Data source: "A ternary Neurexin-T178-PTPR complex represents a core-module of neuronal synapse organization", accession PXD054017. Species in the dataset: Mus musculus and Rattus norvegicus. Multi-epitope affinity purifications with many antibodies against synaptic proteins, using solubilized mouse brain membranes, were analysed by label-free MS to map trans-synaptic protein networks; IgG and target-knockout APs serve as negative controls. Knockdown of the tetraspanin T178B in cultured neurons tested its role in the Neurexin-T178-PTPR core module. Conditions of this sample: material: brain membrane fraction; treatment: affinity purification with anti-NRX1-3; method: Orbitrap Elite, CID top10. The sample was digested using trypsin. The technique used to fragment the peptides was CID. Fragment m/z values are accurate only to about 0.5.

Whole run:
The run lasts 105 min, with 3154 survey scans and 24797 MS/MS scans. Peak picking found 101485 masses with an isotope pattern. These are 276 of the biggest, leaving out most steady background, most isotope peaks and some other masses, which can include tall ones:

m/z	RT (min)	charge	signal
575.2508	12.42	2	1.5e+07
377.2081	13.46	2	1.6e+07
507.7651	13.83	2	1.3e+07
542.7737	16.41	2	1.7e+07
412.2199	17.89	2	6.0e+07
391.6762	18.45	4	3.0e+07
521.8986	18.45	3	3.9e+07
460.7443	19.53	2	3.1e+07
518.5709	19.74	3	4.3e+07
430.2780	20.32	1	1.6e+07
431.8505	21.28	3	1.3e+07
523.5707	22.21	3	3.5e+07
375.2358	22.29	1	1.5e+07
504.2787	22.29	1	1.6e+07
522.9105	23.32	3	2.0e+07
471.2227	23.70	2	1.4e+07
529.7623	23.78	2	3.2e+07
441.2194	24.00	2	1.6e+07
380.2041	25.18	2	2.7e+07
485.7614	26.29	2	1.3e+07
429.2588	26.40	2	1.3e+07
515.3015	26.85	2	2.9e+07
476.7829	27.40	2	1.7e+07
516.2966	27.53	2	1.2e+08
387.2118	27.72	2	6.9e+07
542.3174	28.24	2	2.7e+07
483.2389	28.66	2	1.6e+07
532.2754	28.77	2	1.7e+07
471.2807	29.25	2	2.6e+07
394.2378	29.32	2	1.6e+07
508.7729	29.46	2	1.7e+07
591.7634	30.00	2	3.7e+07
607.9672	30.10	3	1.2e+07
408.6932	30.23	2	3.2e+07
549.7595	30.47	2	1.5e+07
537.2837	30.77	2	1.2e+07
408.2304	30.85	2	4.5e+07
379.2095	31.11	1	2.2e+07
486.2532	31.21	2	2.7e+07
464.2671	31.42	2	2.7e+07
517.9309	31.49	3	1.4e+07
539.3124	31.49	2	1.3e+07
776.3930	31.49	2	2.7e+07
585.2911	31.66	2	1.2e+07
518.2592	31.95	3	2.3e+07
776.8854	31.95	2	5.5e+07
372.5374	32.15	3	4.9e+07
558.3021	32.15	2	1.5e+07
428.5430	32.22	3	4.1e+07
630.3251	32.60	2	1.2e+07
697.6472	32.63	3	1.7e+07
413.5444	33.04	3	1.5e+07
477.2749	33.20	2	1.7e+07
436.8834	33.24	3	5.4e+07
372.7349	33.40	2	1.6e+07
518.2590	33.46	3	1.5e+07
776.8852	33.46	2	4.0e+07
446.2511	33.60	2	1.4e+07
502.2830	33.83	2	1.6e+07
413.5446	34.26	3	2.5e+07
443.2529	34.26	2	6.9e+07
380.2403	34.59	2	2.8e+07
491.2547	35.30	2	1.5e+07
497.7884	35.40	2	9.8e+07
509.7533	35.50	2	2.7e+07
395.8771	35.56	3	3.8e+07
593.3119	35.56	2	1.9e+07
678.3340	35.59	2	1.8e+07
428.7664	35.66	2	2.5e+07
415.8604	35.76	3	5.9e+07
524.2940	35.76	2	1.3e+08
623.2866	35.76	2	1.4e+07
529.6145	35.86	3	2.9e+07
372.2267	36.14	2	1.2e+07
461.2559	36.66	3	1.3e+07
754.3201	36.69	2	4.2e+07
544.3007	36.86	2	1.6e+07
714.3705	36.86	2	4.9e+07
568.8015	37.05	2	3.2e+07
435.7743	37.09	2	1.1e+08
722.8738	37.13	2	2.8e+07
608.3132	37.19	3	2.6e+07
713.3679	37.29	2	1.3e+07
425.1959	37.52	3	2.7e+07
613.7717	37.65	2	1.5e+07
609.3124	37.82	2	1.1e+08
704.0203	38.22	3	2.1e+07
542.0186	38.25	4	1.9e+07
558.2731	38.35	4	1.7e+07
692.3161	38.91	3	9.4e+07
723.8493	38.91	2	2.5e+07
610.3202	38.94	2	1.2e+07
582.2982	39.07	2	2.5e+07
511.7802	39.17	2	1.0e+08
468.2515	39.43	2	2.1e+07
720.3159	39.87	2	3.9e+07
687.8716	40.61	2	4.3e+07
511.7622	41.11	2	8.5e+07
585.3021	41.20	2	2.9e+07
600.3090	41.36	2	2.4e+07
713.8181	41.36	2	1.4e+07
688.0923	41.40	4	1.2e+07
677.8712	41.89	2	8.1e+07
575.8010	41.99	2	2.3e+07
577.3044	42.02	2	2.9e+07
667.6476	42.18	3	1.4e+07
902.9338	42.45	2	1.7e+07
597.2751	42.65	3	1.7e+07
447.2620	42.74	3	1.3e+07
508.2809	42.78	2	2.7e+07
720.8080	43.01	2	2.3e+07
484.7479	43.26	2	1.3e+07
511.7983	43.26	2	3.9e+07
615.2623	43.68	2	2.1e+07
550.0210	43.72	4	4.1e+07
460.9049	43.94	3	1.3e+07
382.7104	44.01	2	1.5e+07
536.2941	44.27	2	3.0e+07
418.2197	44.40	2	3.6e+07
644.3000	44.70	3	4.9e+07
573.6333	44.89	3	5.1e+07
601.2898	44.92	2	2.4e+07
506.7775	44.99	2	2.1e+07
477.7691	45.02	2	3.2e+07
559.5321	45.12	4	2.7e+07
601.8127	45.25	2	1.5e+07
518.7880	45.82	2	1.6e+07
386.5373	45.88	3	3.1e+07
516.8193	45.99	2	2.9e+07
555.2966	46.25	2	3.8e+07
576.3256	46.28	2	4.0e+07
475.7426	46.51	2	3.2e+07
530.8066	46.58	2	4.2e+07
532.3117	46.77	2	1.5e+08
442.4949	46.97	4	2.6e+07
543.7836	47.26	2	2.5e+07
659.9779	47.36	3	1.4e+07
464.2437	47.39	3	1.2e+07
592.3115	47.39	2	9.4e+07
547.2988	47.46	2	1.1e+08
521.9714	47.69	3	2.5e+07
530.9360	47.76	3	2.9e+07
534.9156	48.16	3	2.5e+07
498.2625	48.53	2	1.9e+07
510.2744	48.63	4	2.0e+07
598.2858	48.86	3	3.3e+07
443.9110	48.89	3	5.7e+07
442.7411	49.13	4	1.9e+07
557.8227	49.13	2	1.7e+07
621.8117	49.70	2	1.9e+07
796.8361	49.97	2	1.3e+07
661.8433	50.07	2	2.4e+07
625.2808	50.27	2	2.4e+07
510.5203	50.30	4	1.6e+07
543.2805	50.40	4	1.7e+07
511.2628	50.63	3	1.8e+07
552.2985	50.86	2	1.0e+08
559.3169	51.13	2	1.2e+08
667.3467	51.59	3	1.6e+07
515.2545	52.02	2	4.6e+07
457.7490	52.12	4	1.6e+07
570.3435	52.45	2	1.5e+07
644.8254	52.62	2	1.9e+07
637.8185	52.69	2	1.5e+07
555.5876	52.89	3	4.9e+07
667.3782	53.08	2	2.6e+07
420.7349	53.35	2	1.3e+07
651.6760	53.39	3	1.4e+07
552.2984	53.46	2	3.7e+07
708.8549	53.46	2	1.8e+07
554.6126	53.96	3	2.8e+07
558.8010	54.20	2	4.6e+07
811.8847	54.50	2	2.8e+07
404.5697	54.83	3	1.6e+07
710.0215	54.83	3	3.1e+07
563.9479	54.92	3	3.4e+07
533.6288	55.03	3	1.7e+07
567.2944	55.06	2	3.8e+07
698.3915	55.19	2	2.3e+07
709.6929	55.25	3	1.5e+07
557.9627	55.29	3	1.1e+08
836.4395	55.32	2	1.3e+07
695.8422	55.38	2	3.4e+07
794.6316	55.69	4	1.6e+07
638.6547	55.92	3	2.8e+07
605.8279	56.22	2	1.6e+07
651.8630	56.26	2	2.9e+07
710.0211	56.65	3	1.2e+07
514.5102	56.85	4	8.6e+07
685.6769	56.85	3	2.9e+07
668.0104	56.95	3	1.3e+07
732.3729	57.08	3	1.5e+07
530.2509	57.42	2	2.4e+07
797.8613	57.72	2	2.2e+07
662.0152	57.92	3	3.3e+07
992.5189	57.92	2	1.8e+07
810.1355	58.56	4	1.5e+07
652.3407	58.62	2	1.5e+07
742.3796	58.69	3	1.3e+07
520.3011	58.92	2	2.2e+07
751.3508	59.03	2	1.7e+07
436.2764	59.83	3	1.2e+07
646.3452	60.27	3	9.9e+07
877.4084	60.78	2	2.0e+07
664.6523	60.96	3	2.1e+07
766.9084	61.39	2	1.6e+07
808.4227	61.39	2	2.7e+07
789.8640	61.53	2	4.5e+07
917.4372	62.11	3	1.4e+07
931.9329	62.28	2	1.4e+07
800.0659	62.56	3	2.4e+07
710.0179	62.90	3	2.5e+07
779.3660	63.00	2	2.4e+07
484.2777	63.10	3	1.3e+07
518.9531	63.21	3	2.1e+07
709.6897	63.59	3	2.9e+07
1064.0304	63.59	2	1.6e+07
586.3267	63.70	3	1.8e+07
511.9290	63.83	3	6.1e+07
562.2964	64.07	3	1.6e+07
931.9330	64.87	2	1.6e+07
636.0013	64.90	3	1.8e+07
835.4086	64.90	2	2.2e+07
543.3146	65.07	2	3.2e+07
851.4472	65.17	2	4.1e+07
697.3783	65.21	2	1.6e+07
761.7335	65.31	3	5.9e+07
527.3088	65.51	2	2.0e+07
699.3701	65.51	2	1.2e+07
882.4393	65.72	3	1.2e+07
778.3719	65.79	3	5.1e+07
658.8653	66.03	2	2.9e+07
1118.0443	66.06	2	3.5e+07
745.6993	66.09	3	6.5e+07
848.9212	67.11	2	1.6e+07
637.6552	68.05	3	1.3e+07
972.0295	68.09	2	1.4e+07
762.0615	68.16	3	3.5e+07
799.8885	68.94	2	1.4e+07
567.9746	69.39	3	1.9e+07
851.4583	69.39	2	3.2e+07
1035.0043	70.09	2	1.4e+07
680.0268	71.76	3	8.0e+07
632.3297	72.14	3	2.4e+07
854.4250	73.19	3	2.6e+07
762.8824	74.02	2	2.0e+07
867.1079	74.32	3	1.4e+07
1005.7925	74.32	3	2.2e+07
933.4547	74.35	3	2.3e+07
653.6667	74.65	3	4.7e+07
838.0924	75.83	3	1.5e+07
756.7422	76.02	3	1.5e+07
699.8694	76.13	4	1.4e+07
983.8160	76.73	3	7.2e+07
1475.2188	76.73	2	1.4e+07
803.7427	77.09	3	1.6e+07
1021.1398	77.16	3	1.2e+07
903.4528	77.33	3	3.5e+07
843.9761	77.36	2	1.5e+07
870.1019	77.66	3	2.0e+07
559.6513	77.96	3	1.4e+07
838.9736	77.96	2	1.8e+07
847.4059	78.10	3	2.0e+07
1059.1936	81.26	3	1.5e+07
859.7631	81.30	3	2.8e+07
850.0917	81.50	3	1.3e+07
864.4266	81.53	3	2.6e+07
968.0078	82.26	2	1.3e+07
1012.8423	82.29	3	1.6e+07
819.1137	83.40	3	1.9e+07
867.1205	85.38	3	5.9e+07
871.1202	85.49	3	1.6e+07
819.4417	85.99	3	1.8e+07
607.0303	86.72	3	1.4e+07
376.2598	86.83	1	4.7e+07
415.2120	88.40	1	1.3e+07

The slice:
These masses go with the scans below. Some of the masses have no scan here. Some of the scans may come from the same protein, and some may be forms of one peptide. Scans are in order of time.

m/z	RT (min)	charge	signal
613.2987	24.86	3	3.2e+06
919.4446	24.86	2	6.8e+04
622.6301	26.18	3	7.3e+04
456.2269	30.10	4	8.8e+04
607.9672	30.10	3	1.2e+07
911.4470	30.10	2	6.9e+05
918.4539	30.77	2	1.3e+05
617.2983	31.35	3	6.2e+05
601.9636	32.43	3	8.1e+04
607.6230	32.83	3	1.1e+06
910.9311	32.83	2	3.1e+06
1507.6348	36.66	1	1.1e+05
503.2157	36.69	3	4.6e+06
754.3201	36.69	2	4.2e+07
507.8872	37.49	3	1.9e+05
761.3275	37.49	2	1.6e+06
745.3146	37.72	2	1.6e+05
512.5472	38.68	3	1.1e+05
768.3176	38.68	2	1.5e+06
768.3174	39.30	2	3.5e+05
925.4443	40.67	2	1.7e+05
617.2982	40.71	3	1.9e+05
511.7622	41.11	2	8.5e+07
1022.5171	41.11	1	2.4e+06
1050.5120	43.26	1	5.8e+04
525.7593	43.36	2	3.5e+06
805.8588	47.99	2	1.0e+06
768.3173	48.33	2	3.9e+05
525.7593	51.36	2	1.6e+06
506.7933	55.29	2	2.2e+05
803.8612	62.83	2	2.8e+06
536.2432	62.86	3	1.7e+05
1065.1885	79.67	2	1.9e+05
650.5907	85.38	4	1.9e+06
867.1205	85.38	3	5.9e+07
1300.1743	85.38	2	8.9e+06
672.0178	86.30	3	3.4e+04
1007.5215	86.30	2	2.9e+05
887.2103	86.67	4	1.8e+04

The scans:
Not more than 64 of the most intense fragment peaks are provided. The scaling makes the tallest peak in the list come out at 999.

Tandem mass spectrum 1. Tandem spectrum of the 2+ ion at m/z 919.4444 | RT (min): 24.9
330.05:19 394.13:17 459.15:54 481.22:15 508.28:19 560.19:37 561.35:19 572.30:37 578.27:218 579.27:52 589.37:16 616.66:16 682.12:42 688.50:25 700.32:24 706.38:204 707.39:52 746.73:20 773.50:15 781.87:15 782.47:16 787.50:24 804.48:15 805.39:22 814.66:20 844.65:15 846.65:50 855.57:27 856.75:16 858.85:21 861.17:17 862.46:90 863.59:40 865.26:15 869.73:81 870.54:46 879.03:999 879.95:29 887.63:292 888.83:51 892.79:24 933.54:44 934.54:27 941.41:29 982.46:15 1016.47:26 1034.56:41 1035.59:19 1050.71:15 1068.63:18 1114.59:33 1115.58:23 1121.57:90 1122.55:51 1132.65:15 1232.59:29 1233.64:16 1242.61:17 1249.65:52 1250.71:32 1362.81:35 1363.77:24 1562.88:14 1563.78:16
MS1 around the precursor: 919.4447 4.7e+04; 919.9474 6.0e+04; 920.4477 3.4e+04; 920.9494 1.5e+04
Assignment: QM[+15.9949]AEIQSTAGVKPSC[+57.0215]SK - firm, 99%
Protein: Neurexin-1 (Nrxn1, Q9CS84)
Fragment matches:
y5: 578.27
y6: 706.38
y8: 862.46
y11: 1121.57
b4-NH3: 459.15
y12: 1249.65
y6 13C: 707.39
y5 13C: 579.27
y11 13C: 1122.55
y9: 933.54
y13 2+: 682.12
y10: 1034.56
y8 13C: 863.59
b5-NH3: 572.30
y5-H2O: 560.19
y13: 1362.81
b11-H2O: 1114.59
y12 13C: 1250.71
y16 2+: 855.57
y9 13C: 934.54
y6-H2O: 688.50
y13 13C: 1363.77
b6-NH3: 700.32
y7: 805.39
y10 13C: 1035.59
b12-H2O: 1242.61
y4: 481.22

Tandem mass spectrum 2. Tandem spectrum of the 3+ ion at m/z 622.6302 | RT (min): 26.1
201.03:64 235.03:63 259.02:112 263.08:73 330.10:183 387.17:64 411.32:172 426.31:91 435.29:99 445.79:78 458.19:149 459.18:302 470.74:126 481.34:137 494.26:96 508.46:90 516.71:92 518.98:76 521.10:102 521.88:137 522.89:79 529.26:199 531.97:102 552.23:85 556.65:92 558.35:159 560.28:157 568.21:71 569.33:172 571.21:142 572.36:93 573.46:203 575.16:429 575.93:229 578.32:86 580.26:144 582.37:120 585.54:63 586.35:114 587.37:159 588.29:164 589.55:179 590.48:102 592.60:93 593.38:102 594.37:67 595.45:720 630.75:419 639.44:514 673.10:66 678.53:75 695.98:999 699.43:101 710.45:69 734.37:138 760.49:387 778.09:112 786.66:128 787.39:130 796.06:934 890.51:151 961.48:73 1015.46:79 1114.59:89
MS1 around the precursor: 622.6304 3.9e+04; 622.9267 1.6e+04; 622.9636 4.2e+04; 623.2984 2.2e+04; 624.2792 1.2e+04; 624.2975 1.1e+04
Assignment: QM[+15.9949]AEIQSTAGVKPS[+27.9949]C[+57.0215]SK - tentative, 45%; or QM[+15.9949]AEIQSTAGVKPSC[+57.0215]S[+27.9949]K - tentative, 45%; or something unlisted - speculative, 10%
The peaks do not settle the modification site.
Protein: Neurexin-1 (Nrxn1, Q9CS84)
Fragment matches for the leading candidate:
y13 2+: 695.98
y15 2+: 796.06
y12 2+: 639.44
y11 2+: 575.16
b12 2+: 630.75
y14 2+: 760.49
b4-NH3: 459.18
b3-NH3: 330.10
y5-H2O: 588.29
y8: 890.51
b4-H2O: 458.19
y16 3+: 580.26
y6: 734.37
y9 2+: 481.34
y10 2+: 531.97
b6-H2O: 699.43
b10-H2O 2+: 508.46
b11-H2O: 1114.59
b10-H2O: 1015.46
y8 2+: 445.79
y9: 961.48

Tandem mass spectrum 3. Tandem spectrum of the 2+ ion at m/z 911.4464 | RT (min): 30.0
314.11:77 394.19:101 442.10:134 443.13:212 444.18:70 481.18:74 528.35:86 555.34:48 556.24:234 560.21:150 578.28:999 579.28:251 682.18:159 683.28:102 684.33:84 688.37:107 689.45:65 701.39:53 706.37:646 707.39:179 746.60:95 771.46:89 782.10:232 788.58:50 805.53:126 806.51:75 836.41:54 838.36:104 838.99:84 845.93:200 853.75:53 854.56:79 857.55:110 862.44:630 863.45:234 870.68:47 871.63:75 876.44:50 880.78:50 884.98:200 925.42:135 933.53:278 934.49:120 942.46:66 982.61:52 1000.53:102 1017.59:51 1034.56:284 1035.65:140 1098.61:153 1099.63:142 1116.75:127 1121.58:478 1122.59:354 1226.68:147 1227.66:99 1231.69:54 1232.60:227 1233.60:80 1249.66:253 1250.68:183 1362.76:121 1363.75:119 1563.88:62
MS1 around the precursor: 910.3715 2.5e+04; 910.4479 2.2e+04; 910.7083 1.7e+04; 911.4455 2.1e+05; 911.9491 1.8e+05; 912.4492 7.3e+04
Compared with scan 1, the neutral mass is about 16.00 Da lighter. Recurring here: that scan's y7, y8, y9, y10, y11, y12, y13 and y13 2+.
Assignment: QMAEIQSTAGVKPSC[+57.0215]SK - firm, 99%
Protein: Neurexin-1 (Nrxn1, Q9CS84)
Fragment matches:
y5: 578.28
y6: 706.37
y8: 862.44
y11: 1121.58
y11 13C: 1122.59
y10: 1034.56
y9: 933.53
y12: 1249.66
y5 13C: 579.28
b5-NH3: 556.24
y8 13C: 863.45
y15 2+: 782.10
y12-NH3: 1232.60
b4-NH3: 443.13
y12 13C: 1250.68
y6 13C: 707.39
y13 2+: 682.18
b11-H2O: 1098.61
y5-H2O: 560.21
b12-H2O: 1226.68
y10 13C: 1035.65
b4-H2O: 442.10
y7: 805.53
y13: 1362.76
y9 13C: 934.49
y13 13C: 1363.75
y6-H2O: 688.37
b10-NH3: 1000.53
y3: 394.19
y14 2+: 746.60
b7-NH3: 771.46
y12-NH3 13C: 1233.60
b3-NH3: 314.11
y7 13C: 806.51
y4: 481.18
b4-NH3 13C: 444.18
b9-H2O: 942.46
y12-H2O: 1231.69
b6: 701.39
b5-H2O: 555.34

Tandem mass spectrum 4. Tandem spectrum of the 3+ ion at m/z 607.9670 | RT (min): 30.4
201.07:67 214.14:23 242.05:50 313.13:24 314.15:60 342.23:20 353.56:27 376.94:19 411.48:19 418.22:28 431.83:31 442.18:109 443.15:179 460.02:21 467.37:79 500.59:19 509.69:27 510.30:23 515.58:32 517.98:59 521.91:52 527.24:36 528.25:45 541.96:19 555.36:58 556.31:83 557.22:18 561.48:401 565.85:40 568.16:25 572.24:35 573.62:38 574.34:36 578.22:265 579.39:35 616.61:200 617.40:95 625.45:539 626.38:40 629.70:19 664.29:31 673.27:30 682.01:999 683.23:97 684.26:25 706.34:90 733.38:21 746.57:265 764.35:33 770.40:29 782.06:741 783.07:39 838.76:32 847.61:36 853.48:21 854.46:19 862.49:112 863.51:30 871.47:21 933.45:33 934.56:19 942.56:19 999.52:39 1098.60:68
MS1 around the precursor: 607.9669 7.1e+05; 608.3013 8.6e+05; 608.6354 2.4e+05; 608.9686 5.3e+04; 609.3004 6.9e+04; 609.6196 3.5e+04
The same neutral mass as scan 3, at another charge and at about the same time. Shared peaks include that scan's y5, y6, y8, y9, y13 2+, y14 2+ and y15 2+.
Assignment: QMAEIQSTAGVKPSC[+57.0215]SK - firm, 99%
Protein: Neurexin-1 (Nrxn1, Q9CS84)
Fragment matches:
y13 2+: 682.01
y15 2+: 782.06
y12 2+: 625.45
y11 2+: 561.48
y14 2+: 746.57
y5: 578.22
y12-H2O 2+ or y12-NH3 2+: 616.61
b4-NH3: 443.15
y8: 862.49
b4-H2O: 442.18
y6: 706.34
b5-NH3: 556.31
y9 2+: 467.37
b3-NH3: 314.15
y10 2+: 517.98
b2-H2O: 242.05
y16 2+: 847.61
y5 13C: 579.39
y9: 933.45
y8 2+: 431.83
y8 13C: 863.51
b7-H2O: 770.40
b3-H2O: 313.13
y9 13C: 934.56
b5-NH3 13C: 557.22

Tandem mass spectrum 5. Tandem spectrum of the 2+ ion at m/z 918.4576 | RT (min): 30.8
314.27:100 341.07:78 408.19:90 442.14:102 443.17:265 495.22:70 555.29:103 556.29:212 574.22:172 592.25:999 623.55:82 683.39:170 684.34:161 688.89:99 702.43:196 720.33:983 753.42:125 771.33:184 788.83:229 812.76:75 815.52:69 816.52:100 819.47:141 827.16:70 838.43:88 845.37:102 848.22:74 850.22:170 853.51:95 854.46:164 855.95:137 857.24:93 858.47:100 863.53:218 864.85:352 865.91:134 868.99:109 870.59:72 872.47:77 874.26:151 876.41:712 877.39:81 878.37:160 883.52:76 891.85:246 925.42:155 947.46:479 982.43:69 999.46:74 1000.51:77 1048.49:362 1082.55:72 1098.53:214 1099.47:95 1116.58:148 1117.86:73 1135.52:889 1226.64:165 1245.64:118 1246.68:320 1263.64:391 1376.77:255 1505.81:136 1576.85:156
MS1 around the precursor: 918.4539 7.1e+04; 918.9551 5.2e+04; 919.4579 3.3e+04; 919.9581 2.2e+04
Compared with scan 4, this peptide measures about 14.02 Da heavier. Shifted by that mass, divided by the ion's charge: that scan's y5 to 592.25, y6 to 720.33, y8 to 876.41, y9 to 947.46, y13 2+ to 688.89.
Assignment: QMAEIQSTAGVKPSC[+71.0371]SK - fair, 70%; or something unlisted - speculative, 30%
Protein: Neurexin-1 (Nrxn1, Q9CS84), if the peptide is right
Fragment matches:
y5: 592.25
y6: 720.33
y11: 1135.52
y8: 876.41
y9: 947.46
y12: 1263.64
y10: 1048.49
b4-NH3: 443.17
y13: 1376.77
y15 2+: 788.83
b11-H2O: 1098.53
b5-NH3: 556.29
b7-NH3: 771.33
y5-H2O: 574.22
b6-H2O: 683.39
b12-H2O: 1226.64
y16 2+: 854.46
y15: 1576.85
b11: 1116.58
y7: 819.47
y14: 1505.81
y14 2+: 753.42
y12-H2O: 1245.64
b5-H2O: 555.29
b16 2+ or y16-H2O 2+: 845.37
b4-H2O: 442.14
y8-H2O: 858.47
y13 2+: 688.89
y3: 408.19
y8 13C: 877.39
b8-NH3: 872.47
b10-NH3: 1000.51
b10-H2O: 999.46
y4: 495.22

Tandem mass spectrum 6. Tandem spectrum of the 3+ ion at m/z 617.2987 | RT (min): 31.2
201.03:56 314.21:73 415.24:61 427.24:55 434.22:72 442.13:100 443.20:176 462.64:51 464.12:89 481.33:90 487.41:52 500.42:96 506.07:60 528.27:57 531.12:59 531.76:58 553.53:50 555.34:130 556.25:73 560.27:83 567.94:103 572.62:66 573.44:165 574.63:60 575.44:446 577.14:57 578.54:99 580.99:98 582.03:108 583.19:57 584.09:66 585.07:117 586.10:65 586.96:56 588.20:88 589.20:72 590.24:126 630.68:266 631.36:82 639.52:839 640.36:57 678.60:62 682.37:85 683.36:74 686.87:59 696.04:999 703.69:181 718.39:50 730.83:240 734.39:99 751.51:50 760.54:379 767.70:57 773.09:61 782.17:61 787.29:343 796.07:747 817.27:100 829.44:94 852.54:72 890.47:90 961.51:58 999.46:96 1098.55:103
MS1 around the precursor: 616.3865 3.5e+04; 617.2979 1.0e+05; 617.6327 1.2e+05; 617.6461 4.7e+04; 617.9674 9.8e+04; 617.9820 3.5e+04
Assignment: QMAEIQSTAGVKPS[+27.9949]C[+57.0215]SK - tentative, 40%; or QMAEIQSTAGVKPSC[+57.0215]S[+27.9949]K - tentative, 40%; or QMAEIQSTAGVKPSC[+57.0215]SR - speculative, 5%
Protein: Neurexin-1 (Nrxn1, Q9CS84)
Fragment matches for the leading candidate:
y13 2+: 696.04
y12 2+: 639.52
y15 2+: 796.07
y11 2+: 575.44
y14 2+: 760.54
b4-NH3: 443.20
b5: 573.44
b5-H2O: 555.34
b11-H2O: 1098.55
b4-H2O: 442.13
y6: 734.39
b10-H2O 2+: 500.42
b10-H2O: 999.46
y8: 890.47
y5-H2O: 588.20
b3-NH3: 314.21
b5 13C: 574.63
y10 2+: 531.76
y9: 961.51

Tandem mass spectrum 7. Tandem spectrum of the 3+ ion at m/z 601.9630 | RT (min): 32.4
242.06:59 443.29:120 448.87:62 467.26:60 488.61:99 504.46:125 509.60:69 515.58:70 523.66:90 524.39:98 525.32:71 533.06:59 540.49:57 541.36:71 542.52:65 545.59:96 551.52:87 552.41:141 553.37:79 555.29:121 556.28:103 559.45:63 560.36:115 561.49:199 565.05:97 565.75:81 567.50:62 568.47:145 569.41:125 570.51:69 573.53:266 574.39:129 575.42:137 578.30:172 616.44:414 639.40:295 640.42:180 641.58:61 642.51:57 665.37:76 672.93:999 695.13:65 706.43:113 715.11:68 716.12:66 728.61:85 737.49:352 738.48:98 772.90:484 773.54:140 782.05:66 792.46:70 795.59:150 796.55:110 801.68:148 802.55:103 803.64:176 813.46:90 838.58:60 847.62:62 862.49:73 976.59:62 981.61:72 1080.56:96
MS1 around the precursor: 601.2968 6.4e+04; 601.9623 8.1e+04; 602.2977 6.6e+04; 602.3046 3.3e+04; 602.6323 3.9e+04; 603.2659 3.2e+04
Assignment: QMAEIQS[-18.0106]TAGVKPSC[+57.0215]SK - tentative, 45%; or QMAEIQST[-18.0106]AGVKPSC[+57.0215]SK - tentative, 45%
The peaks do not settle the modification site.
Protein: Neurexin-1 (Nrxn1, Q9CS84)
Fragment matches for the leading candidate:
y13 2+: 672.93
y15 2+: 772.90
y12 2+: 616.44
y14 2+: 737.49
y5: 578.30
y11 2+: 552.41
b5-H2O: 555.29
y5-H2O: 560.36
y6: 706.43
b11-H2O: 1080.56
y14-H2O 2+: 728.61
y8: 862.49
y16 2+: 838.58
y9 2+: 467.26

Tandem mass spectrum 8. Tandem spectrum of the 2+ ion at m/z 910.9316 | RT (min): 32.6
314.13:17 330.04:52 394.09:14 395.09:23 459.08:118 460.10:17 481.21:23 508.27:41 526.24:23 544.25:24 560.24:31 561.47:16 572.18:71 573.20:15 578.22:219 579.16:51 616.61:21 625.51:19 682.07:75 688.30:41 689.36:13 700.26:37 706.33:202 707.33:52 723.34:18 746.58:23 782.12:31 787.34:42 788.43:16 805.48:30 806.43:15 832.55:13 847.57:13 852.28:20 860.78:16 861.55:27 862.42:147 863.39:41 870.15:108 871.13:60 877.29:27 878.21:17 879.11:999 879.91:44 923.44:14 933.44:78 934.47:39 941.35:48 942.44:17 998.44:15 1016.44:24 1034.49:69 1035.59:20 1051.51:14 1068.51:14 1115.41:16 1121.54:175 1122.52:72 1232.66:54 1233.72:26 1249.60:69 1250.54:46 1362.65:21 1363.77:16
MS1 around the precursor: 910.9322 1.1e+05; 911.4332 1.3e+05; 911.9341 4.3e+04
Compared with scan 1, the neutral mass is about 17.03 Da lighter. Shared peaks include scan 1's y6, y7, y8, y9, y10, y11, y12 and y13.
Assignment: [-17.0265]-QM[+15.9949]AEIQSTAGVKPSC[+57.0215]SK - firm, 99%
Protein: Neurexin-1 (Nrxn1, Q9CS84)
Fragment matches:
y5: 578.22
y6: 706.33
y11: 1121.54
y8: 862.42
b4: 459.08
y9: 933.44
y11 13C: 1122.52
b5: 572.18
y12: 1249.60
y10: 1034.49
y12-NH3: 1232.66
b3: 330.04
y6 13C: 707.33
y5 13C: 579.16
b9-H2O: 941.35
y12 13C: 1250.54
y6-H2O: 688.30
y8 13C: 863.39
y9 13C: 934.47
b6: 700.26
y5-H2O: 560.24
y7: 805.48
y12-NH3 13C: 1233.72
a5: 544.25
y4: 481.21
y14 2+: 746.58
y13: 1362.65
y10 13C: 1035.59
b4 13C: 460.10
y13 13C: 1363.77
y7 13C: 806.43
b10-H2O: 998.44
b5 13C: 573.20
y3: 394.09

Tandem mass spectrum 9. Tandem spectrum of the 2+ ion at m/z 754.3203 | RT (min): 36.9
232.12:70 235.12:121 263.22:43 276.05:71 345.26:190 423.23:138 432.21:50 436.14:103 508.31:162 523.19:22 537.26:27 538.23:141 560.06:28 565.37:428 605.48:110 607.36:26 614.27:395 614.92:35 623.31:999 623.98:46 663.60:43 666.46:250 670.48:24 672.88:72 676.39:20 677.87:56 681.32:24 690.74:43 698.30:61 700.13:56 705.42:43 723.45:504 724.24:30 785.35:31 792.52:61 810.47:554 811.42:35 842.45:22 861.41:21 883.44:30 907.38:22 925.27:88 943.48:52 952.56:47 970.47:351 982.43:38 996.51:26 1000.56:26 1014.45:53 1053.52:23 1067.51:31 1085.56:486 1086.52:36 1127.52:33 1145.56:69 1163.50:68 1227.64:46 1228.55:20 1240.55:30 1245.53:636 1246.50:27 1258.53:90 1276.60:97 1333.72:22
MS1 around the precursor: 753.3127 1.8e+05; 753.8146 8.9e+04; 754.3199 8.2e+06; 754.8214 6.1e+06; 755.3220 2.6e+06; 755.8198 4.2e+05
Assignment: YVC[+57.0215]DC[+57.0215]SGTGYLGR - firm, 99%
Protein: Neurexin-1 (Nrxn1, Q9CS84)
Fragment matches:
y11 2+: 623.31
y11: 1245.53
y8: 810.47
y7: 723.45
y10: 1085.56
y5: 565.37
y11-H2O 2+: 614.27
y9: 970.47
y6: 666.46
y3: 345.26
y4: 508.31
b4: 538.23
b3: 423.23
a2: 235.12
b11: 1276.60
b11-H2O: 1258.53
b8-H2O: 925.27
y12 2+: 672.88
y2: 232.12
b10-H2O: 1145.56
b10: 1163.50
b5: 698.30
y8-H2O: 792.52
b8: 943.48
y9-H2O: 952.56
y11-H2O: 1227.64
y7-H2O: 705.42
b2: 263.22
b9-H2O: 982.43
y10 13C: 1086.52
y8 13C: 811.42
b6: 785.35
y10-H2O: 1067.51
y11 13C: 1246.50
b7: 842.45
b12: 1333.72

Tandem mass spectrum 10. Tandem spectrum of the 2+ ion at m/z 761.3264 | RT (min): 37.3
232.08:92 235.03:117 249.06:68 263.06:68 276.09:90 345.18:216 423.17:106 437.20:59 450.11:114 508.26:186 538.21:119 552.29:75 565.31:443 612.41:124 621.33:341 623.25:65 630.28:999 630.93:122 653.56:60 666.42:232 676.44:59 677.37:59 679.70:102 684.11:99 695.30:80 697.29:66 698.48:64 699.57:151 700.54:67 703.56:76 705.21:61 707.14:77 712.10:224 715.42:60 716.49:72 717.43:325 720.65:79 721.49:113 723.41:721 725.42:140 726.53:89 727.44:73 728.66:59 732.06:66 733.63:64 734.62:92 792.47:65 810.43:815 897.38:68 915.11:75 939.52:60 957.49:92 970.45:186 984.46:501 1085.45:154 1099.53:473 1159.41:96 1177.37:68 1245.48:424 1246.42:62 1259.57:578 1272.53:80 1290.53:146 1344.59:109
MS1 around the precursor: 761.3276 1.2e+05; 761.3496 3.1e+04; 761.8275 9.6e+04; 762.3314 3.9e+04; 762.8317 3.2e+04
Against scan 9, the neutral mass is about 14.01 Da heavier. Recurring here: that scan's b4, y2, y3, y4, y5, y6, y7 and y8. Shifted by that mass: scan 9's b8 to 957.49, b10 to 1177.37, b11 to 1290.53, y9 to 984.46, y10 to 1099.53.
Assignment: YVC[+57.0215]DC[+71.0371]SGTGYLGR - good, 90%
Protein: Neurexin-1 (Nrxn1, Q9CS84)
Fragment matches:
y11 2+: 630.28
y8: 810.43
y7: 723.41
y11: 1259.57
y9: 984.46
y10: 1099.53
y5: 565.31
y11-H2O 2+: 621.33
y6: 666.42
y3: 345.18
y4: 508.26
b11: 1290.53
b4: 538.21
a2: 235.03
b3: 423.17
y12 2+: 679.70
b10-H2O: 1159.41
y2: 232.08
b8: 957.49
b11-H2O: 1272.53
b2: 263.06
b10: 1177.37
y8-H2O: 792.47

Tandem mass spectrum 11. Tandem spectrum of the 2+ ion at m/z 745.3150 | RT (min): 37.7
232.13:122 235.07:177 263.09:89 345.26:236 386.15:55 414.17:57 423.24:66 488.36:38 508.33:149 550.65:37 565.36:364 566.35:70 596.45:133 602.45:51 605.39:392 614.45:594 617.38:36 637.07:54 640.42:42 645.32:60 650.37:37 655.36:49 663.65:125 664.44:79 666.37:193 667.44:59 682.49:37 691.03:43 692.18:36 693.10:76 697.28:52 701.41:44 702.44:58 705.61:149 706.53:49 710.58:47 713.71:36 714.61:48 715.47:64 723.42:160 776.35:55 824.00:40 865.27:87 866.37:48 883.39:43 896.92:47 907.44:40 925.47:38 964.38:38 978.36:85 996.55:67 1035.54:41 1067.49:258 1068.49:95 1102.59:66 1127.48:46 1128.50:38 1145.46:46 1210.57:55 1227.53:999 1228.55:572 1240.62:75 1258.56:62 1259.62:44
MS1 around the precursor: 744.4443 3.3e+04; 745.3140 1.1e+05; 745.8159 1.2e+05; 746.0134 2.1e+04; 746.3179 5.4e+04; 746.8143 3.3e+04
Compared with scan 9, the neutral mass is about 18.01 Da lighter. Shared peaks include that scan's b2, b3, y2, y3, y4, y5, y6 and y7. Shifted by that mass: that scan's b8 to 925.47, b10 to 1145.46, b11 to 1258.56, y10 to 1067.49, y11 to 1227.53.
Assignment: YVC[+57.0215]D[-18.0106]C[+57.0215]SGTGYLGR - tentative, 50%; or YVC[+57.0215]DC[+57.0215]S[-18.0106]GTGYLGR - speculative, 35%; or something unlisted - speculative, 15%
The peaks do not settle the modification site.
Protein: Neurexin-1 (Nrxn1, Q9CS84)
Fragment matches for the leading candidate:
y11: 1227.53
y11 2+: 614.45
y11 13C: 1228.55
y11-H2O 2+: 605.39
y5: 565.36
y10: 1067.49
y3: 345.26
y6: 666.37
a2: 235.07
y7: 723.42
y4: 508.33
y12 2+: 663.65
y2: 232.13
y10 13C: 1068.49
b2: 263.09
b11-H2O: 1240.62
y5 13C: 566.35
b3: 423.24
b11: 1258.56
y6 13C: 667.44
y11-NH3: 1210.57
b10-H2O: 1127.48
b10: 1145.46
b11 13C: 1259.62
b8-H2O: 907.44
b8: 925.47
b9-H2O: 964.38
b10-H2O 13C: 1128.50

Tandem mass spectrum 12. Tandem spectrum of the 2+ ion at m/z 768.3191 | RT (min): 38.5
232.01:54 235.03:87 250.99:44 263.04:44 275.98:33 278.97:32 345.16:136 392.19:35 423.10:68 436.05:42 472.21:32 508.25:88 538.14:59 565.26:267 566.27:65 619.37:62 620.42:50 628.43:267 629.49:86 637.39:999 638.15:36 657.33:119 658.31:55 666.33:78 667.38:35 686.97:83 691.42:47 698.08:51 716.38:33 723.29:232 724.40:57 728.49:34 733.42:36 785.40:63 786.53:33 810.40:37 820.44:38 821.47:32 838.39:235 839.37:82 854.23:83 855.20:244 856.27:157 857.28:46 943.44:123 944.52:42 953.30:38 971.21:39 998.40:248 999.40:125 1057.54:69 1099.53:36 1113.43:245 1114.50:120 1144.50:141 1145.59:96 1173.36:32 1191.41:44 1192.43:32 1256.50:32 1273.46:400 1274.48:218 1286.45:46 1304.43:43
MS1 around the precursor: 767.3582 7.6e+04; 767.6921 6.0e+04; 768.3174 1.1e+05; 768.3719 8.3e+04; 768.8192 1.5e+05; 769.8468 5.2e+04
Relative to scan 9, the neutral mass is about 28.00 Da heavier. Shared peaks include scan 9's b4, b5, y2, y3, y4, y5, y6 and y7. Shifted by that mass: that scan's b8 to 971.21, b10 to 1191.41, b11 to 1304.43, y8 to 838.39, y9 to 998.40.
Assignment: YVC[+57.0215]DC[+57.0215]S[+27.9949]GTGYLGR - good, 85%; or something unlisted - speculative, 15%
Protein: Neurexin-1 (Nrxn1, Q9CS84)
Fragment matches:
y11 2+: 637.39
y11: 1273.46
y11-H2O 2+: 628.43
y5: 565.26
y9: 998.40
y10: 1113.43
y8: 838.39
y7: 723.29
y11 13C: 1274.48
y3: 345.16
y9 13C: 999.40
y10 13C: 1114.50
y4: 508.25
a2: 235.03
y12 2+: 686.97
y8 13C: 839.37
y6: 666.33
b3: 423.10
y5 13C: 566.27
b4: 538.14
y7 13C: 724.40
y2: 232.01
b5: 698.08
b11-H2O: 1286.45
b10: 1191.41
b2: 263.04
b11: 1304.43
b8: 971.21
b8-H2O: 953.30
y8-H2O: 820.44
y6 13C: 667.38
b10-H2O: 1173.36
y11-NH3: 1256.50
b10 13C: 1192.43

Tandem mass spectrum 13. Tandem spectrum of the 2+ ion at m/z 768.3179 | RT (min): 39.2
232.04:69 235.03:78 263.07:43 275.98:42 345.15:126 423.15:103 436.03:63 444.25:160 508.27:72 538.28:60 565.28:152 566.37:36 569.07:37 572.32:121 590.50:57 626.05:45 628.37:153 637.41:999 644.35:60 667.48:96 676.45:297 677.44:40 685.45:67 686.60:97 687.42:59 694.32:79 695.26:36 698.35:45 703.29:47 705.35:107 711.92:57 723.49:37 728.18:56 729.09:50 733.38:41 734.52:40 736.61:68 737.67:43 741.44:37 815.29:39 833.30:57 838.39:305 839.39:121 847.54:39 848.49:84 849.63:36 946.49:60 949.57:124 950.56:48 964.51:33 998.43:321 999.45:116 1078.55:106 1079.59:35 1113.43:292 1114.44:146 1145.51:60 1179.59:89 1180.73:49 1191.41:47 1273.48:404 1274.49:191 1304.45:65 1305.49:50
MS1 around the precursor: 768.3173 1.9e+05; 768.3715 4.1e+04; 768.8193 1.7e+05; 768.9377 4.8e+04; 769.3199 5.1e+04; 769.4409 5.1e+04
Same precursor as scan 12. A modification may sit on another residue here, which would move the fragments between the two sites. Recurring here: scan 12's y3, y4, y5, y8, y9, y10, y11 and y11 2+.
Assignment: YVC[+57.0215]DC[+57.0215]SGT[+27.9949]GYLGR - fair, 75%; or YVC[+57.0215]DC[+57.0215]S[+27.9949]GTGYLGR - speculative, 10%
The peaks do not settle the modification site.
Protein: Neurexin-1 (Nrxn1, Q9CS84)
Fragment matches for the leading candidate:
y11 2+: 637.41
y11: 1273.48
y9: 998.43
y8: 838.39
y10: 1113.43
y11 13C: 1274.49
y11-H2O 2+: 628.37
y5: 565.28
y10 13C: 1114.44
y3: 345.15
y8 13C: 839.39
y9 13C: 999.45
b3: 423.15
y6: 694.32
a2: 235.03
y4: 508.27
y2: 232.04
b11: 1304.45
b4: 538.28
b11 13C: 1305.49
b10: 1191.41
b5: 698.35
b2: 263.07
y7-H2O: 733.38
y6 13C: 695.26
y5 13C: 566.37

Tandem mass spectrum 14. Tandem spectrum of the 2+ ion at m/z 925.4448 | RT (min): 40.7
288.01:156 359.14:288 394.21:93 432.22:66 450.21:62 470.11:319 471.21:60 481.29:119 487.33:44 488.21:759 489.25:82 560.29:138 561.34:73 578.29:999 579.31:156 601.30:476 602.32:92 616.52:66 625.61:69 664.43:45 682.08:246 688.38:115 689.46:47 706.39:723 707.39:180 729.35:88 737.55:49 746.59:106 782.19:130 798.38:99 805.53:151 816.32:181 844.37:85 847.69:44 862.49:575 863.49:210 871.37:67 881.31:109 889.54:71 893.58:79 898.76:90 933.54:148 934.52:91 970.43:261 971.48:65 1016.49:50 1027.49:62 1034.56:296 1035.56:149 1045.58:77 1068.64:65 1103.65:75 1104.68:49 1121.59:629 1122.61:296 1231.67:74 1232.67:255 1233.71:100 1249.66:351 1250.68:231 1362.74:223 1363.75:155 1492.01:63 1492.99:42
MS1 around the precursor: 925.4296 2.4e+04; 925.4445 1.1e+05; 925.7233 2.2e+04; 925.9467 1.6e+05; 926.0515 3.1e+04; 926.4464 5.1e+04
Compared with scan 4, this peptide measures about 28.00 Da heavier. Recurring here: scan 4's y8, y8 2+, y9, y12 2+, y13 2+, y14 2+, y15 2+ and y16 2+.
Assignment: [+27.9949]-QMAEIQSTAGVKPSC[+57.0215]SK - good, 90%
Protein: Neurexin-1 (Nrxn1, Q9CS84)
Fragment matches:
y5: 578.29
b4: 488.21
y6: 706.39
y11: 1121.59
y8: 862.49
b5: 601.30
y12: 1249.66
b4-H2O: 470.11
y10: 1034.56
y11 13C: 1122.61
b3: 359.14
b9-H2O: 970.43
y12-NH3: 1232.67
y13 2+: 682.08
y12 13C: 1250.68
y13: 1362.74
y8 13C: 863.49
b7: 816.32
y6 13C: 707.39
b2: 288.01
y5 13C: 579.31
y13 13C: 1363.75
y7: 805.53
y10 13C: 1035.56
y9: 933.54
y5-H2O: 560.29
y15 2+: 782.19
y4: 481.29
y6-H2O: 688.38
y14 2+: 746.59
y12-NH3 13C: 1233.71
b7-H2O: 798.38
y3: 394.21
b5 13C: 602.32
y9 13C: 934.52
b6: 729.35
b4 13C: 489.25
b10: 1045.58
y11-H2O: 1103.65
y12-H2O: 1231.67
a8: 889.54
y12 2+: 625.61
y12-H2O 2+: 616.52
y8 2+: 432.22
b10-H2O: 1027.49
y10-H2O: 1016.49
y14-H2O 2+: 737.55
y11-H2O 13C: 1104.68
y16 2+: 847.69

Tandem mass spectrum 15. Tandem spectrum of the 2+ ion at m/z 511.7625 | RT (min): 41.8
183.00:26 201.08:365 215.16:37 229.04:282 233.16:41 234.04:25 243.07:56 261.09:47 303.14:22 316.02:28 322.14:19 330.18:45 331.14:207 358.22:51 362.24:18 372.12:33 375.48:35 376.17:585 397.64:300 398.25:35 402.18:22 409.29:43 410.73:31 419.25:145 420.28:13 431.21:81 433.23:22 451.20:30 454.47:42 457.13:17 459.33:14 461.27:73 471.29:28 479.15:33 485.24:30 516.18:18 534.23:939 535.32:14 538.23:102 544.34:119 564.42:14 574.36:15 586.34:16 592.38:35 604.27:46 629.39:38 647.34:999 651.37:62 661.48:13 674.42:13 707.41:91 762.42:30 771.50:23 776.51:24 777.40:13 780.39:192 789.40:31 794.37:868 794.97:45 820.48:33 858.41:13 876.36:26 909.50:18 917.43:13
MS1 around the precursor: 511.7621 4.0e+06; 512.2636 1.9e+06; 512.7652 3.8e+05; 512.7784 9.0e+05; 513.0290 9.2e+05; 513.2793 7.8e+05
Assignment: DLFIDGQSK - firm, 99%
Protein: Neurexin-1 (Nrxn1, Q9CS84)
Fragment matches:
y6: 647.34
y5: 534.23
y7: 794.37
b3: 376.17
a2: 201.08
y7 2+: 397.64
b2: 229.04
y4: 419.25
a4: 461.27
b3-H2O: 358.22
b5: 604.27
y6-H2O: 629.39
b7: 789.40
b4-H2O: 471.29
b8: 876.36
y4-NH3: 402.18
y5 13C: 535.32
y4 13C: 420.28
b8-H2O: 858.41

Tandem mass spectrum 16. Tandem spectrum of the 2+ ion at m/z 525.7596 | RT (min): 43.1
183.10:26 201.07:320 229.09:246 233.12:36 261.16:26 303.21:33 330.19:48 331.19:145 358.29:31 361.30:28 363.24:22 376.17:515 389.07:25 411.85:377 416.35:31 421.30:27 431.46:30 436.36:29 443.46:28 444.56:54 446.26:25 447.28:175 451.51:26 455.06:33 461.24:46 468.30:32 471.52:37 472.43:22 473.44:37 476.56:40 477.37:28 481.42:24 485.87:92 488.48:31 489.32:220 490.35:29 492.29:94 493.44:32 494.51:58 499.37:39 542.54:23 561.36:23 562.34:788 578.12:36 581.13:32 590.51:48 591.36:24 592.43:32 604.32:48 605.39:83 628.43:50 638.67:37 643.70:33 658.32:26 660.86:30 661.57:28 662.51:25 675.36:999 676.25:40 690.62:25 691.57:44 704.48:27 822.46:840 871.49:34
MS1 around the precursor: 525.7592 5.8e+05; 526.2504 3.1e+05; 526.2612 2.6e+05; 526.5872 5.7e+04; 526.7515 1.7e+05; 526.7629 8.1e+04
Against scan 15, the neutral mass is about 27.99 Da heavier. The peaks in common include that scan's b2, b3 and b5. Shifted by that mass, divided by the ion's charge: scan 15's y4 to 447.28, y5 to 562.34, y6 to 675.36, y7 to 822.46, y7 2+ to 411.85.
Assignment: DLFIDGQS[+27.9949]K - good, 85%; or something unlisted - speculative, 15%
Protein: Neurexin-1 (Nrxn1, Q9CS84)
Fragment matches:
y6: 675.36
y7: 822.46
y5: 562.34
b3: 376.17
y7 2+: 411.85
a2: 201.07
b2: 229.09
b4: 489.32
y4: 447.28
b5: 604.32
y6 13C: 676.25
b3-H2O: 358.29
b4 13C: 490.35
y6-NH3: 658.32

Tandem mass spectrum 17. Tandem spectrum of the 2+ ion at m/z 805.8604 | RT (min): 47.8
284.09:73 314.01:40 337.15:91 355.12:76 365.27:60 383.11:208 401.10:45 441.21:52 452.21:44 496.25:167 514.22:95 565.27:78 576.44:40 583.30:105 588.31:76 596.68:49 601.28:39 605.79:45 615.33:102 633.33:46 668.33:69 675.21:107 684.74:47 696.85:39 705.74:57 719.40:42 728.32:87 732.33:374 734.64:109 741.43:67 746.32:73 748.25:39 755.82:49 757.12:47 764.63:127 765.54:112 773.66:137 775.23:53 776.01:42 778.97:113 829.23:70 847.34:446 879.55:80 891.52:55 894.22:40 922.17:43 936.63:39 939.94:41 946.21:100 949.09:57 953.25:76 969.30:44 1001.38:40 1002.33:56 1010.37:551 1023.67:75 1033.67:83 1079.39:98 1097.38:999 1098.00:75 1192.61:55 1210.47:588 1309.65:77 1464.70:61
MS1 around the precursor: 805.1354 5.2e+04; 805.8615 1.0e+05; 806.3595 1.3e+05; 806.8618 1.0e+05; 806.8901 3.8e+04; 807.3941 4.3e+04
Assignment: EATVLSYDGSM[+15.9949]YMK - fair, 65%; or EATVLSYDGSM[+15.9949]FM[+15.9949]K - speculative, 20%; or something unlisted - speculative, 15%
Another sequence also explains some of the peaks.
Protein: Neurexin-2 (Nrxn2, E9Q7X7), if the peptide is right
Fragment matches for the leading candidate:
y9: 1097.38
y10: 1210.47
y8: 1010.37
y7: 847.34
y6: 732.33
b4-H2O: 383.11
b5-H2O: 496.25
y5: 675.21
b6-H2O: 583.30
y9-H2O: 1079.39
b5: 514.22
b8: 879.55
y11: 1309.65
y4: 588.31
b3-H2O: 284.09
b7-H2O: 746.32
y7-H2O: 829.23
y13 2+: 741.43
y10-H2O: 1192.61
y3: 441.21
b4: 401.10
y10 2+: 605.79
b6: 601.28

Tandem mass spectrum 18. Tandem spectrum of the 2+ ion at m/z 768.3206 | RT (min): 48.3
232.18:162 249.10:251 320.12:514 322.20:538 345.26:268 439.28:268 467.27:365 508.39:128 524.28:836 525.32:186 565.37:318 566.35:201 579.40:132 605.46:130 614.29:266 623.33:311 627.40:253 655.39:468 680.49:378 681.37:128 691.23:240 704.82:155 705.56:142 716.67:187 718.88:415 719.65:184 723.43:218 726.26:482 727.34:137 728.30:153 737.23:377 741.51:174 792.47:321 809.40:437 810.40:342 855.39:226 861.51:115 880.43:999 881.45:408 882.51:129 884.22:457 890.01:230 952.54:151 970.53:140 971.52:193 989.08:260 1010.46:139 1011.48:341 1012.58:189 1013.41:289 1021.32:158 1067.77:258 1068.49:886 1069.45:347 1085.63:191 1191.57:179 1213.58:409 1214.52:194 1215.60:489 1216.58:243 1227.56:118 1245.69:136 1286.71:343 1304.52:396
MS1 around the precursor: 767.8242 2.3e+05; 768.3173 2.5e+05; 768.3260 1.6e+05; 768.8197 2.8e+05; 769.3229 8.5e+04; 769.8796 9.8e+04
Same precursor as scan 12, but 10 min later. A modification may sit on another residue here, which would move the fragments between the two sites. Recurring here: that scan's b8, b10, b11, y2, y3, y4, y5 and y7.
Assignment: [+27.9949]-YVC[+57.0215]DC[+57.0215]SGTGYLGR - good, 90%
Protein: Neurexin-1 (Nrxn1, Q9CS84)
Fragment matches:
b5: 726.26
b11: 1304.52
y8: 810.40
y5: 565.37
y11 2+: 623.33
y3: 345.26
y7: 723.43
b8: 971.52
y10: 1085.63
b10: 1191.57
y2: 232.18
y9-H2O: 952.54
y9: 970.53
b9-H2O: 1010.46
b5 13C: 727.34
y11: 1245.69
y4: 508.39
y11-H2O: 1227.56

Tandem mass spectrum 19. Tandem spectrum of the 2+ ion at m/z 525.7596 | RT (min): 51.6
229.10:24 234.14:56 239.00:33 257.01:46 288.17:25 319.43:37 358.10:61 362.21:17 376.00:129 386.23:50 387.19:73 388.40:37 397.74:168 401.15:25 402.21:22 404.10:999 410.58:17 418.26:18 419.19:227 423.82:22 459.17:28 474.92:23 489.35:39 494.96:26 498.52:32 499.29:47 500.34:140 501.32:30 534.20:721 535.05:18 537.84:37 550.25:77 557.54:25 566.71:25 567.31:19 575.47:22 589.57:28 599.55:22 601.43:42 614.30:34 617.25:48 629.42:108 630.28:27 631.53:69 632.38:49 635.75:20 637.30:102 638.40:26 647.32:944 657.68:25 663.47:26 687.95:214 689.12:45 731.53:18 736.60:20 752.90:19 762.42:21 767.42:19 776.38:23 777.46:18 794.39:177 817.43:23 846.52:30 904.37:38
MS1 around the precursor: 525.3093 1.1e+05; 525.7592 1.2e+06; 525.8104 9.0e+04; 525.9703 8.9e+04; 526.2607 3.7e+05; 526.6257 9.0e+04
Compared with scan 15, the neutral mass is about 27.99 Da heavier. Shared peaks include scan 15's y4, y5, y6, y7 and y7 2+. Shifted by that mass: scan 15's b2 to 257.01, b3 to 404.10, b7 to 817.43, b8 to 904.37.
Assignment: [+27.9949]-DLFIDGQSK - fair, 75%; or something unlisted - speculative, 25%
Protein: Neurexin-1 (Nrxn1, Q9CS84), if the peptide is right
Fragment matches:
b3: 404.10
y6: 647.32
y5: 534.20
y4: 419.19
y7: 794.39
y7 2+: 397.74
y2: 234.14
b3-H2O: 386.23
b4-H2O: 499.29
b2: 257.01
b8: 904.37
b5-H2O: 614.30
b2-H2O: 239.00
y4-H2O: 401.15
a2: 229.10
b7: 817.43
y7-H2O: 776.38
y5 13C: 535.05
y3: 362.21

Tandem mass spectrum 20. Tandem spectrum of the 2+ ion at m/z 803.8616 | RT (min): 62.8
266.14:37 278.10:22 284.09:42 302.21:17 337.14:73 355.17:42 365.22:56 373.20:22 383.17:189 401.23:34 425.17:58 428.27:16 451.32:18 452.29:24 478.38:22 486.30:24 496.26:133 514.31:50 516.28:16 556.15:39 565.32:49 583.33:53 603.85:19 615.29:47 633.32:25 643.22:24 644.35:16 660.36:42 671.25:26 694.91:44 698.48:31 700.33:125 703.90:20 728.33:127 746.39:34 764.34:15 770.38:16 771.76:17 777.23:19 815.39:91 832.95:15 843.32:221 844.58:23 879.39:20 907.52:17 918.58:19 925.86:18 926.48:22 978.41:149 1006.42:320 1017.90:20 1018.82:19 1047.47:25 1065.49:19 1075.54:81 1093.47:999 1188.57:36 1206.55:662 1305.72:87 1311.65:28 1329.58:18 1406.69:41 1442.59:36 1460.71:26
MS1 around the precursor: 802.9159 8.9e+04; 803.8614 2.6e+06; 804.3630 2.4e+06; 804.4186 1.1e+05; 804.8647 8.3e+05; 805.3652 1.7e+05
Assignment: EATVLSYDGS[+27.9949]MFMK - good, 90%
Protein: Neurexin-1 (Nrxn1, Q9CS84)
Fragment matches:
y9: 1093.47
y10: 1206.55
y8: 1006.42
y7: 843.32
b4-H2O: 383.17
b5-H2O: 496.26
y6: 728.33
y11: 1305.72
y9-H2O: 1075.54
y3: 425.17
b6-H2O: 583.33
b5: 514.31
y12-H2O 2+: 694.91
b3-H2O: 284.09
y12: 1406.69
y4: 556.15
y10-H2O: 1188.57
b13-H2O: 1442.59
b7-H2O: 746.39
b4: 401.23
b12-H2O: 1311.65
y5: 671.25
a5: 486.30
a4: 373.20
y2: 278.10
b8: 879.39
b12: 1329.58

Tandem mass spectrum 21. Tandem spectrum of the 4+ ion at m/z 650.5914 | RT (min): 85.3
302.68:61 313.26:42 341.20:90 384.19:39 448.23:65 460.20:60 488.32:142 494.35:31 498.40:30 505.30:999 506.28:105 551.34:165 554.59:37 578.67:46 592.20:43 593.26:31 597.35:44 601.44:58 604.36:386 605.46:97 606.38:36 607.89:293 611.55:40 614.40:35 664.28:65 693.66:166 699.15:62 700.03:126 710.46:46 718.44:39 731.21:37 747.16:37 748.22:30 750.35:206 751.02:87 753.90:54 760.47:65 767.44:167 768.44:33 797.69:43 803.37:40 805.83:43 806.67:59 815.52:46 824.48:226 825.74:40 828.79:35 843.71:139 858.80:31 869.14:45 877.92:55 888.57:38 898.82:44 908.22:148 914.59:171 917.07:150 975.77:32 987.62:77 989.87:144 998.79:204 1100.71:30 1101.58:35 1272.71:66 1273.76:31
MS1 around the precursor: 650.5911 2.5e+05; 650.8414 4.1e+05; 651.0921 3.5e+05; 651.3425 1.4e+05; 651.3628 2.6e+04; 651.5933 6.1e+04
Assignment: AGLVFPTEVWTALLNYGYVGC[+57.0215]IR - firm, 99%
Protein: Neurexin-1 (Nrxn1, Q9CS84)
Fragment matches:
y4: 505.30
y5: 604.36
y10 2+: 607.89
y7: 824.48
b18 2+: 998.79
b9: 914.59
y6: 767.44
b13 2+: 693.66
b17 2+: 917.07
b17-H2O 2+: 908.22
b5: 488.32
y14 2+: 843.71
y12 2+: 700.03
y4 13C: 506.28
y5 13C: 605.46
b4: 341.20
y8: 987.62
b12: 1272.71
y3: 448.23
y5 2+: 302.68
b11 2+: 601.44
b8: 815.52
a4: 313.26
y6 2+: 384.19
b16 2+: 888.57
y9: 1101.58
y6 13C: 768.44
y8 2+: 494.35
b12 13C: 1273.76
b10: 1100.71

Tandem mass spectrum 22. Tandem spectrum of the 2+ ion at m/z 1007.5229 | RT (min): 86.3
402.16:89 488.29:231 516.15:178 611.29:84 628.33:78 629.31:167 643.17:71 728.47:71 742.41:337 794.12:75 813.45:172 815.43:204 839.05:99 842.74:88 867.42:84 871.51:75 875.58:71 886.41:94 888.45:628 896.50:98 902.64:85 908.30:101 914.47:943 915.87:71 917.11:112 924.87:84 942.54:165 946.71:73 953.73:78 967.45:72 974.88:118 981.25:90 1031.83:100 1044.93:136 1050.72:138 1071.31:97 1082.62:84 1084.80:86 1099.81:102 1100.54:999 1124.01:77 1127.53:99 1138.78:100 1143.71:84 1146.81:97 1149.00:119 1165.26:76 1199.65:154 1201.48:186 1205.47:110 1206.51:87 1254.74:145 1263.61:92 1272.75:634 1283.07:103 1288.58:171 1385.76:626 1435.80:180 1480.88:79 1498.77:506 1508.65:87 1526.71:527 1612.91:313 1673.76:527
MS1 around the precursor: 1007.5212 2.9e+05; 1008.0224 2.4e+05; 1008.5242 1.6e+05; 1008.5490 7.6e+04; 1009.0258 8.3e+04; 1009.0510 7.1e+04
Against scan 21, the neutral mass is about 585.31 Da lighter. Shared peaks include that scan's b5, b8 and b12. Moved by the same mass: scan 21's y8 to 402.16 (y3 here), y9 to 516.15 (y4 here).
Assignment: AGLVFPTEVWTALLNYGY - firm, 99%
Protein: Neurexin-1 (Nrxn1, Q9CS84)
Fragment matches:
y9: 1100.54
y8 or b9: 914.47
b12: 1272.75
b13: 1385.76
y13: 1526.71
y14: 1673.76
b14: 1498.77
y6: 742.41
b15: 1612.91
b5: 488.29
b8: 815.43
b11: 1201.48
y4: 516.15
y7: 813.45
y5: 629.31
y10: 1199.65
b12-H2O: 1254.74
b9-H2O or y8-H2O: 896.50
y3: 402.16
y13-H2O: 1508.65
b10-H2O or y9-H2O: 1082.62
y5-H2O: 611.29
b14-H2O: 1480.88

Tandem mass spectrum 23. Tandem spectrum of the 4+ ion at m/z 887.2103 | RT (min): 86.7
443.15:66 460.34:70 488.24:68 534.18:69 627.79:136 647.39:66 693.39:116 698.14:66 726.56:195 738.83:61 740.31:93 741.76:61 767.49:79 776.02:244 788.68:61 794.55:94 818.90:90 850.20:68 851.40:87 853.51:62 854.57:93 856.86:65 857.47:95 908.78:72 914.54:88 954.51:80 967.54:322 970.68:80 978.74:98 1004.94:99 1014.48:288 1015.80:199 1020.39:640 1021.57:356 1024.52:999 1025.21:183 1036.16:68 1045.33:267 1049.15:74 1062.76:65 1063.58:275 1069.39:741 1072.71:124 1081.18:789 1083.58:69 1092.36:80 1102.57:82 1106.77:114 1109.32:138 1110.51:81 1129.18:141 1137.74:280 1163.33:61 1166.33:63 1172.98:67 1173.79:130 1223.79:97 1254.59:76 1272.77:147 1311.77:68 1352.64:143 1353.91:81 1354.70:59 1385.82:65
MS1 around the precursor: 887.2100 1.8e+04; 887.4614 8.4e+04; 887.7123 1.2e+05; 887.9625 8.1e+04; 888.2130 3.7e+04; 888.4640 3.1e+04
Relative to scan 21, the neutral mass is about 946.48 Da heavier. Recurring here: scan 21's b5, b9 and b12. Moved by the same mass, divided by the ion's charge: scan 21's y5 2+ to 776.02 (y14 2+ here), y6 2+ to 857.47 (y15 2+ here), y8 2+ to 967.54 (y17 2+ here), y10 2+ to 1081.18 (y19 2+ here), y12 2+ to 1172.98 (y21 2+ here).
Assignment: AGLVFPTEVWTALLNYGYVGCIRDLFIDGQSK - firm, 99%
Protein: Neurexin-1 (Nrxn1, Q9CS84)
Fragment matches:
y18 2+: 1024.52
y19 2+: 1081.18
y28 3+: 1069.39
y27 3+: 1020.39
y17 2+: 967.54
y20 2+: 1137.74
y14 2+: 776.02
y13 2+: 726.56
b12: 1272.77
y22 2+: 1223.79
y15 2+: 857.47
y7: 794.55
b9: 914.54
y29 3+: 1102.57
b12-H2O: 1254.59
a5: 460.34
y5: 534.18
b5: 488.24
y21 2+: 1172.98
y6: 647.39
y12 2+: 698.14
b13: 1385.82

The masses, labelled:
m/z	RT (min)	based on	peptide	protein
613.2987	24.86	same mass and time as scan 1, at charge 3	QM[+15.9949]AEIQSTAGVKPSC[+57.0215]SK	Nrxn1
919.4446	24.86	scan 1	QM[+15.9949]AEIQSTAGVKPSC[+57.0215]SK	Nrxn1
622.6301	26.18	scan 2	QM[+15.9949]AEIQSTAGVKPS[+27.9949]C[+57.0215]SK (site uncertain)	Nrxn1
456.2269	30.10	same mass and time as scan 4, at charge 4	QMAEIQSTAGVKPSC[+57.0215]SK	Nrxn1
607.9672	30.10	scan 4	QMAEIQSTAGVKPSC[+57.0215]SK	Nrxn1
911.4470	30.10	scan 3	QMAEIQSTAGVKPSC[+57.0215]SK	Nrxn1
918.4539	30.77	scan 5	QMAEIQSTAGVKPSC[+71.0371]SK (uncertain)	Nrxn1, if the peptide is right
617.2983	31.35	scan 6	QMAEIQSTAGVKPS[+27.9949]C[+57.0215]SK (modification uncertain)	Nrxn1
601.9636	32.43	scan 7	QMAEIQS[-18.0106]TAGVKPSC[+57.0215]SK (site uncertain)	Nrxn1
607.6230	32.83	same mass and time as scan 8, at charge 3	[-17.0265]-QM[+15.9949]AEIQSTAGVKPSC[+57.0215]SK	Nrxn1
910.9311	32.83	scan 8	[-17.0265]-QM[+15.9949]AEIQSTAGVKPSC[+57.0215]SK	Nrxn1
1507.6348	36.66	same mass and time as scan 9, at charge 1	YVC[+57.0215]DC[+57.0215]SGTGYLGR	Nrxn1
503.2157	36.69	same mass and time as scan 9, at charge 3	YVC[+57.0215]DC[+57.0215]SGTGYLGR	Nrxn1
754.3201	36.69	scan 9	YVC[+57.0215]DC[+57.0215]SGTGYLGR	Nrxn1
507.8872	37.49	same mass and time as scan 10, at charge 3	YVC[+57.0215]DC[+71.0371]SGTGYLGR	Nrxn1
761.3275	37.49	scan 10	YVC[+57.0215]DC[+71.0371]SGTGYLGR	Nrxn1
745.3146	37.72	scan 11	YVC[+57.0215]D[-18.0106]C[+57.0215]SGTGYLGR (site uncertain)	Nrxn1
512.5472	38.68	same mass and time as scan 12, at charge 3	YVC[+57.0215]DC[+57.0215]S[+27.9949]GTGYLGR	Nrxn1
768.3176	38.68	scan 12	YVC[+57.0215]DC[+57.0215]S[+27.9949]GTGYLGR	Nrxn1
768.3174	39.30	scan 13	YVC[+57.0215]DC[+57.0215]SGT[+27.9949]GYLGR (site uncertain)	Nrxn1
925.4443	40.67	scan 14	[+27.9949]-QMAEIQSTAGVKPSC[+57.0215]SK	Nrxn1
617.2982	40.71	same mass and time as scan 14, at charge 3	[+27.9949]-QMAEIQSTAGVKPSC[+57.0215]SK	Nrxn1
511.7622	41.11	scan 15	DLFIDGQSK	Nrxn1
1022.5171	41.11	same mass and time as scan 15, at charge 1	DLFIDGQSK	Nrxn1
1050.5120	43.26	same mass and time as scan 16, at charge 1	DLFIDGQS[+27.9949]K	Nrxn1
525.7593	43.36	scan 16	DLFIDGQS[+27.9949]K	Nrxn1
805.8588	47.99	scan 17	EATVLSYDGSM[+15.9949]YMK (uncertain)	Nrxn2, if the peptide is right
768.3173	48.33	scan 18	[+27.9949]-YVC[+57.0215]DC[+57.0215]SGTGYLGR	Nrxn1
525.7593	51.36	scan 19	[+27.9949]-DLFIDGQSK (uncertain)	Nrxn1, if the peptide is right
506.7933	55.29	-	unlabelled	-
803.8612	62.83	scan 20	EATVLSYDGS[+27.9949]MFMK	Nrxn1
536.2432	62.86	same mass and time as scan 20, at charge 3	EATVLSYDGS[+27.9949]MFMK	Nrxn1
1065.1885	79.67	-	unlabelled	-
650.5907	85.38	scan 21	AGLVFPTEVWTALLNYGYVGC[+57.0215]IR	Nrxn1
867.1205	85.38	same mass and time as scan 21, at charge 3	AGLVFPTEVWTALLNYGYVGC[+57.0215]IR	Nrxn1
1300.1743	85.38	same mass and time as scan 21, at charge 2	AGLVFPTEVWTALLNYGYVGC[+57.0215]IR	Nrxn1
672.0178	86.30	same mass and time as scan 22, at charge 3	AGLVFPTEVWTALLNYGY	Nrxn1
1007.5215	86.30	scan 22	AGLVFPTEVWTALLNYGY	Nrxn1
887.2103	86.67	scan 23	AGLVFPTEVWTALLNYGYVGCIRDLFIDGQSK	Nrxn1

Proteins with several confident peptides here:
- Scans 1, 2, 3, 4, 6, 7, 8, 9, 10, 11, 12, 13, 14, 15, 16, 18, 20, 21, 22 and 23: 7 peptides of Neurexin-1 (Nrxn1, Q9CS84). These scans cover residues 630-661, 665-681, 705-717 and 722-735 of its 1514 residues. Scans 5 and 19 may belong here too.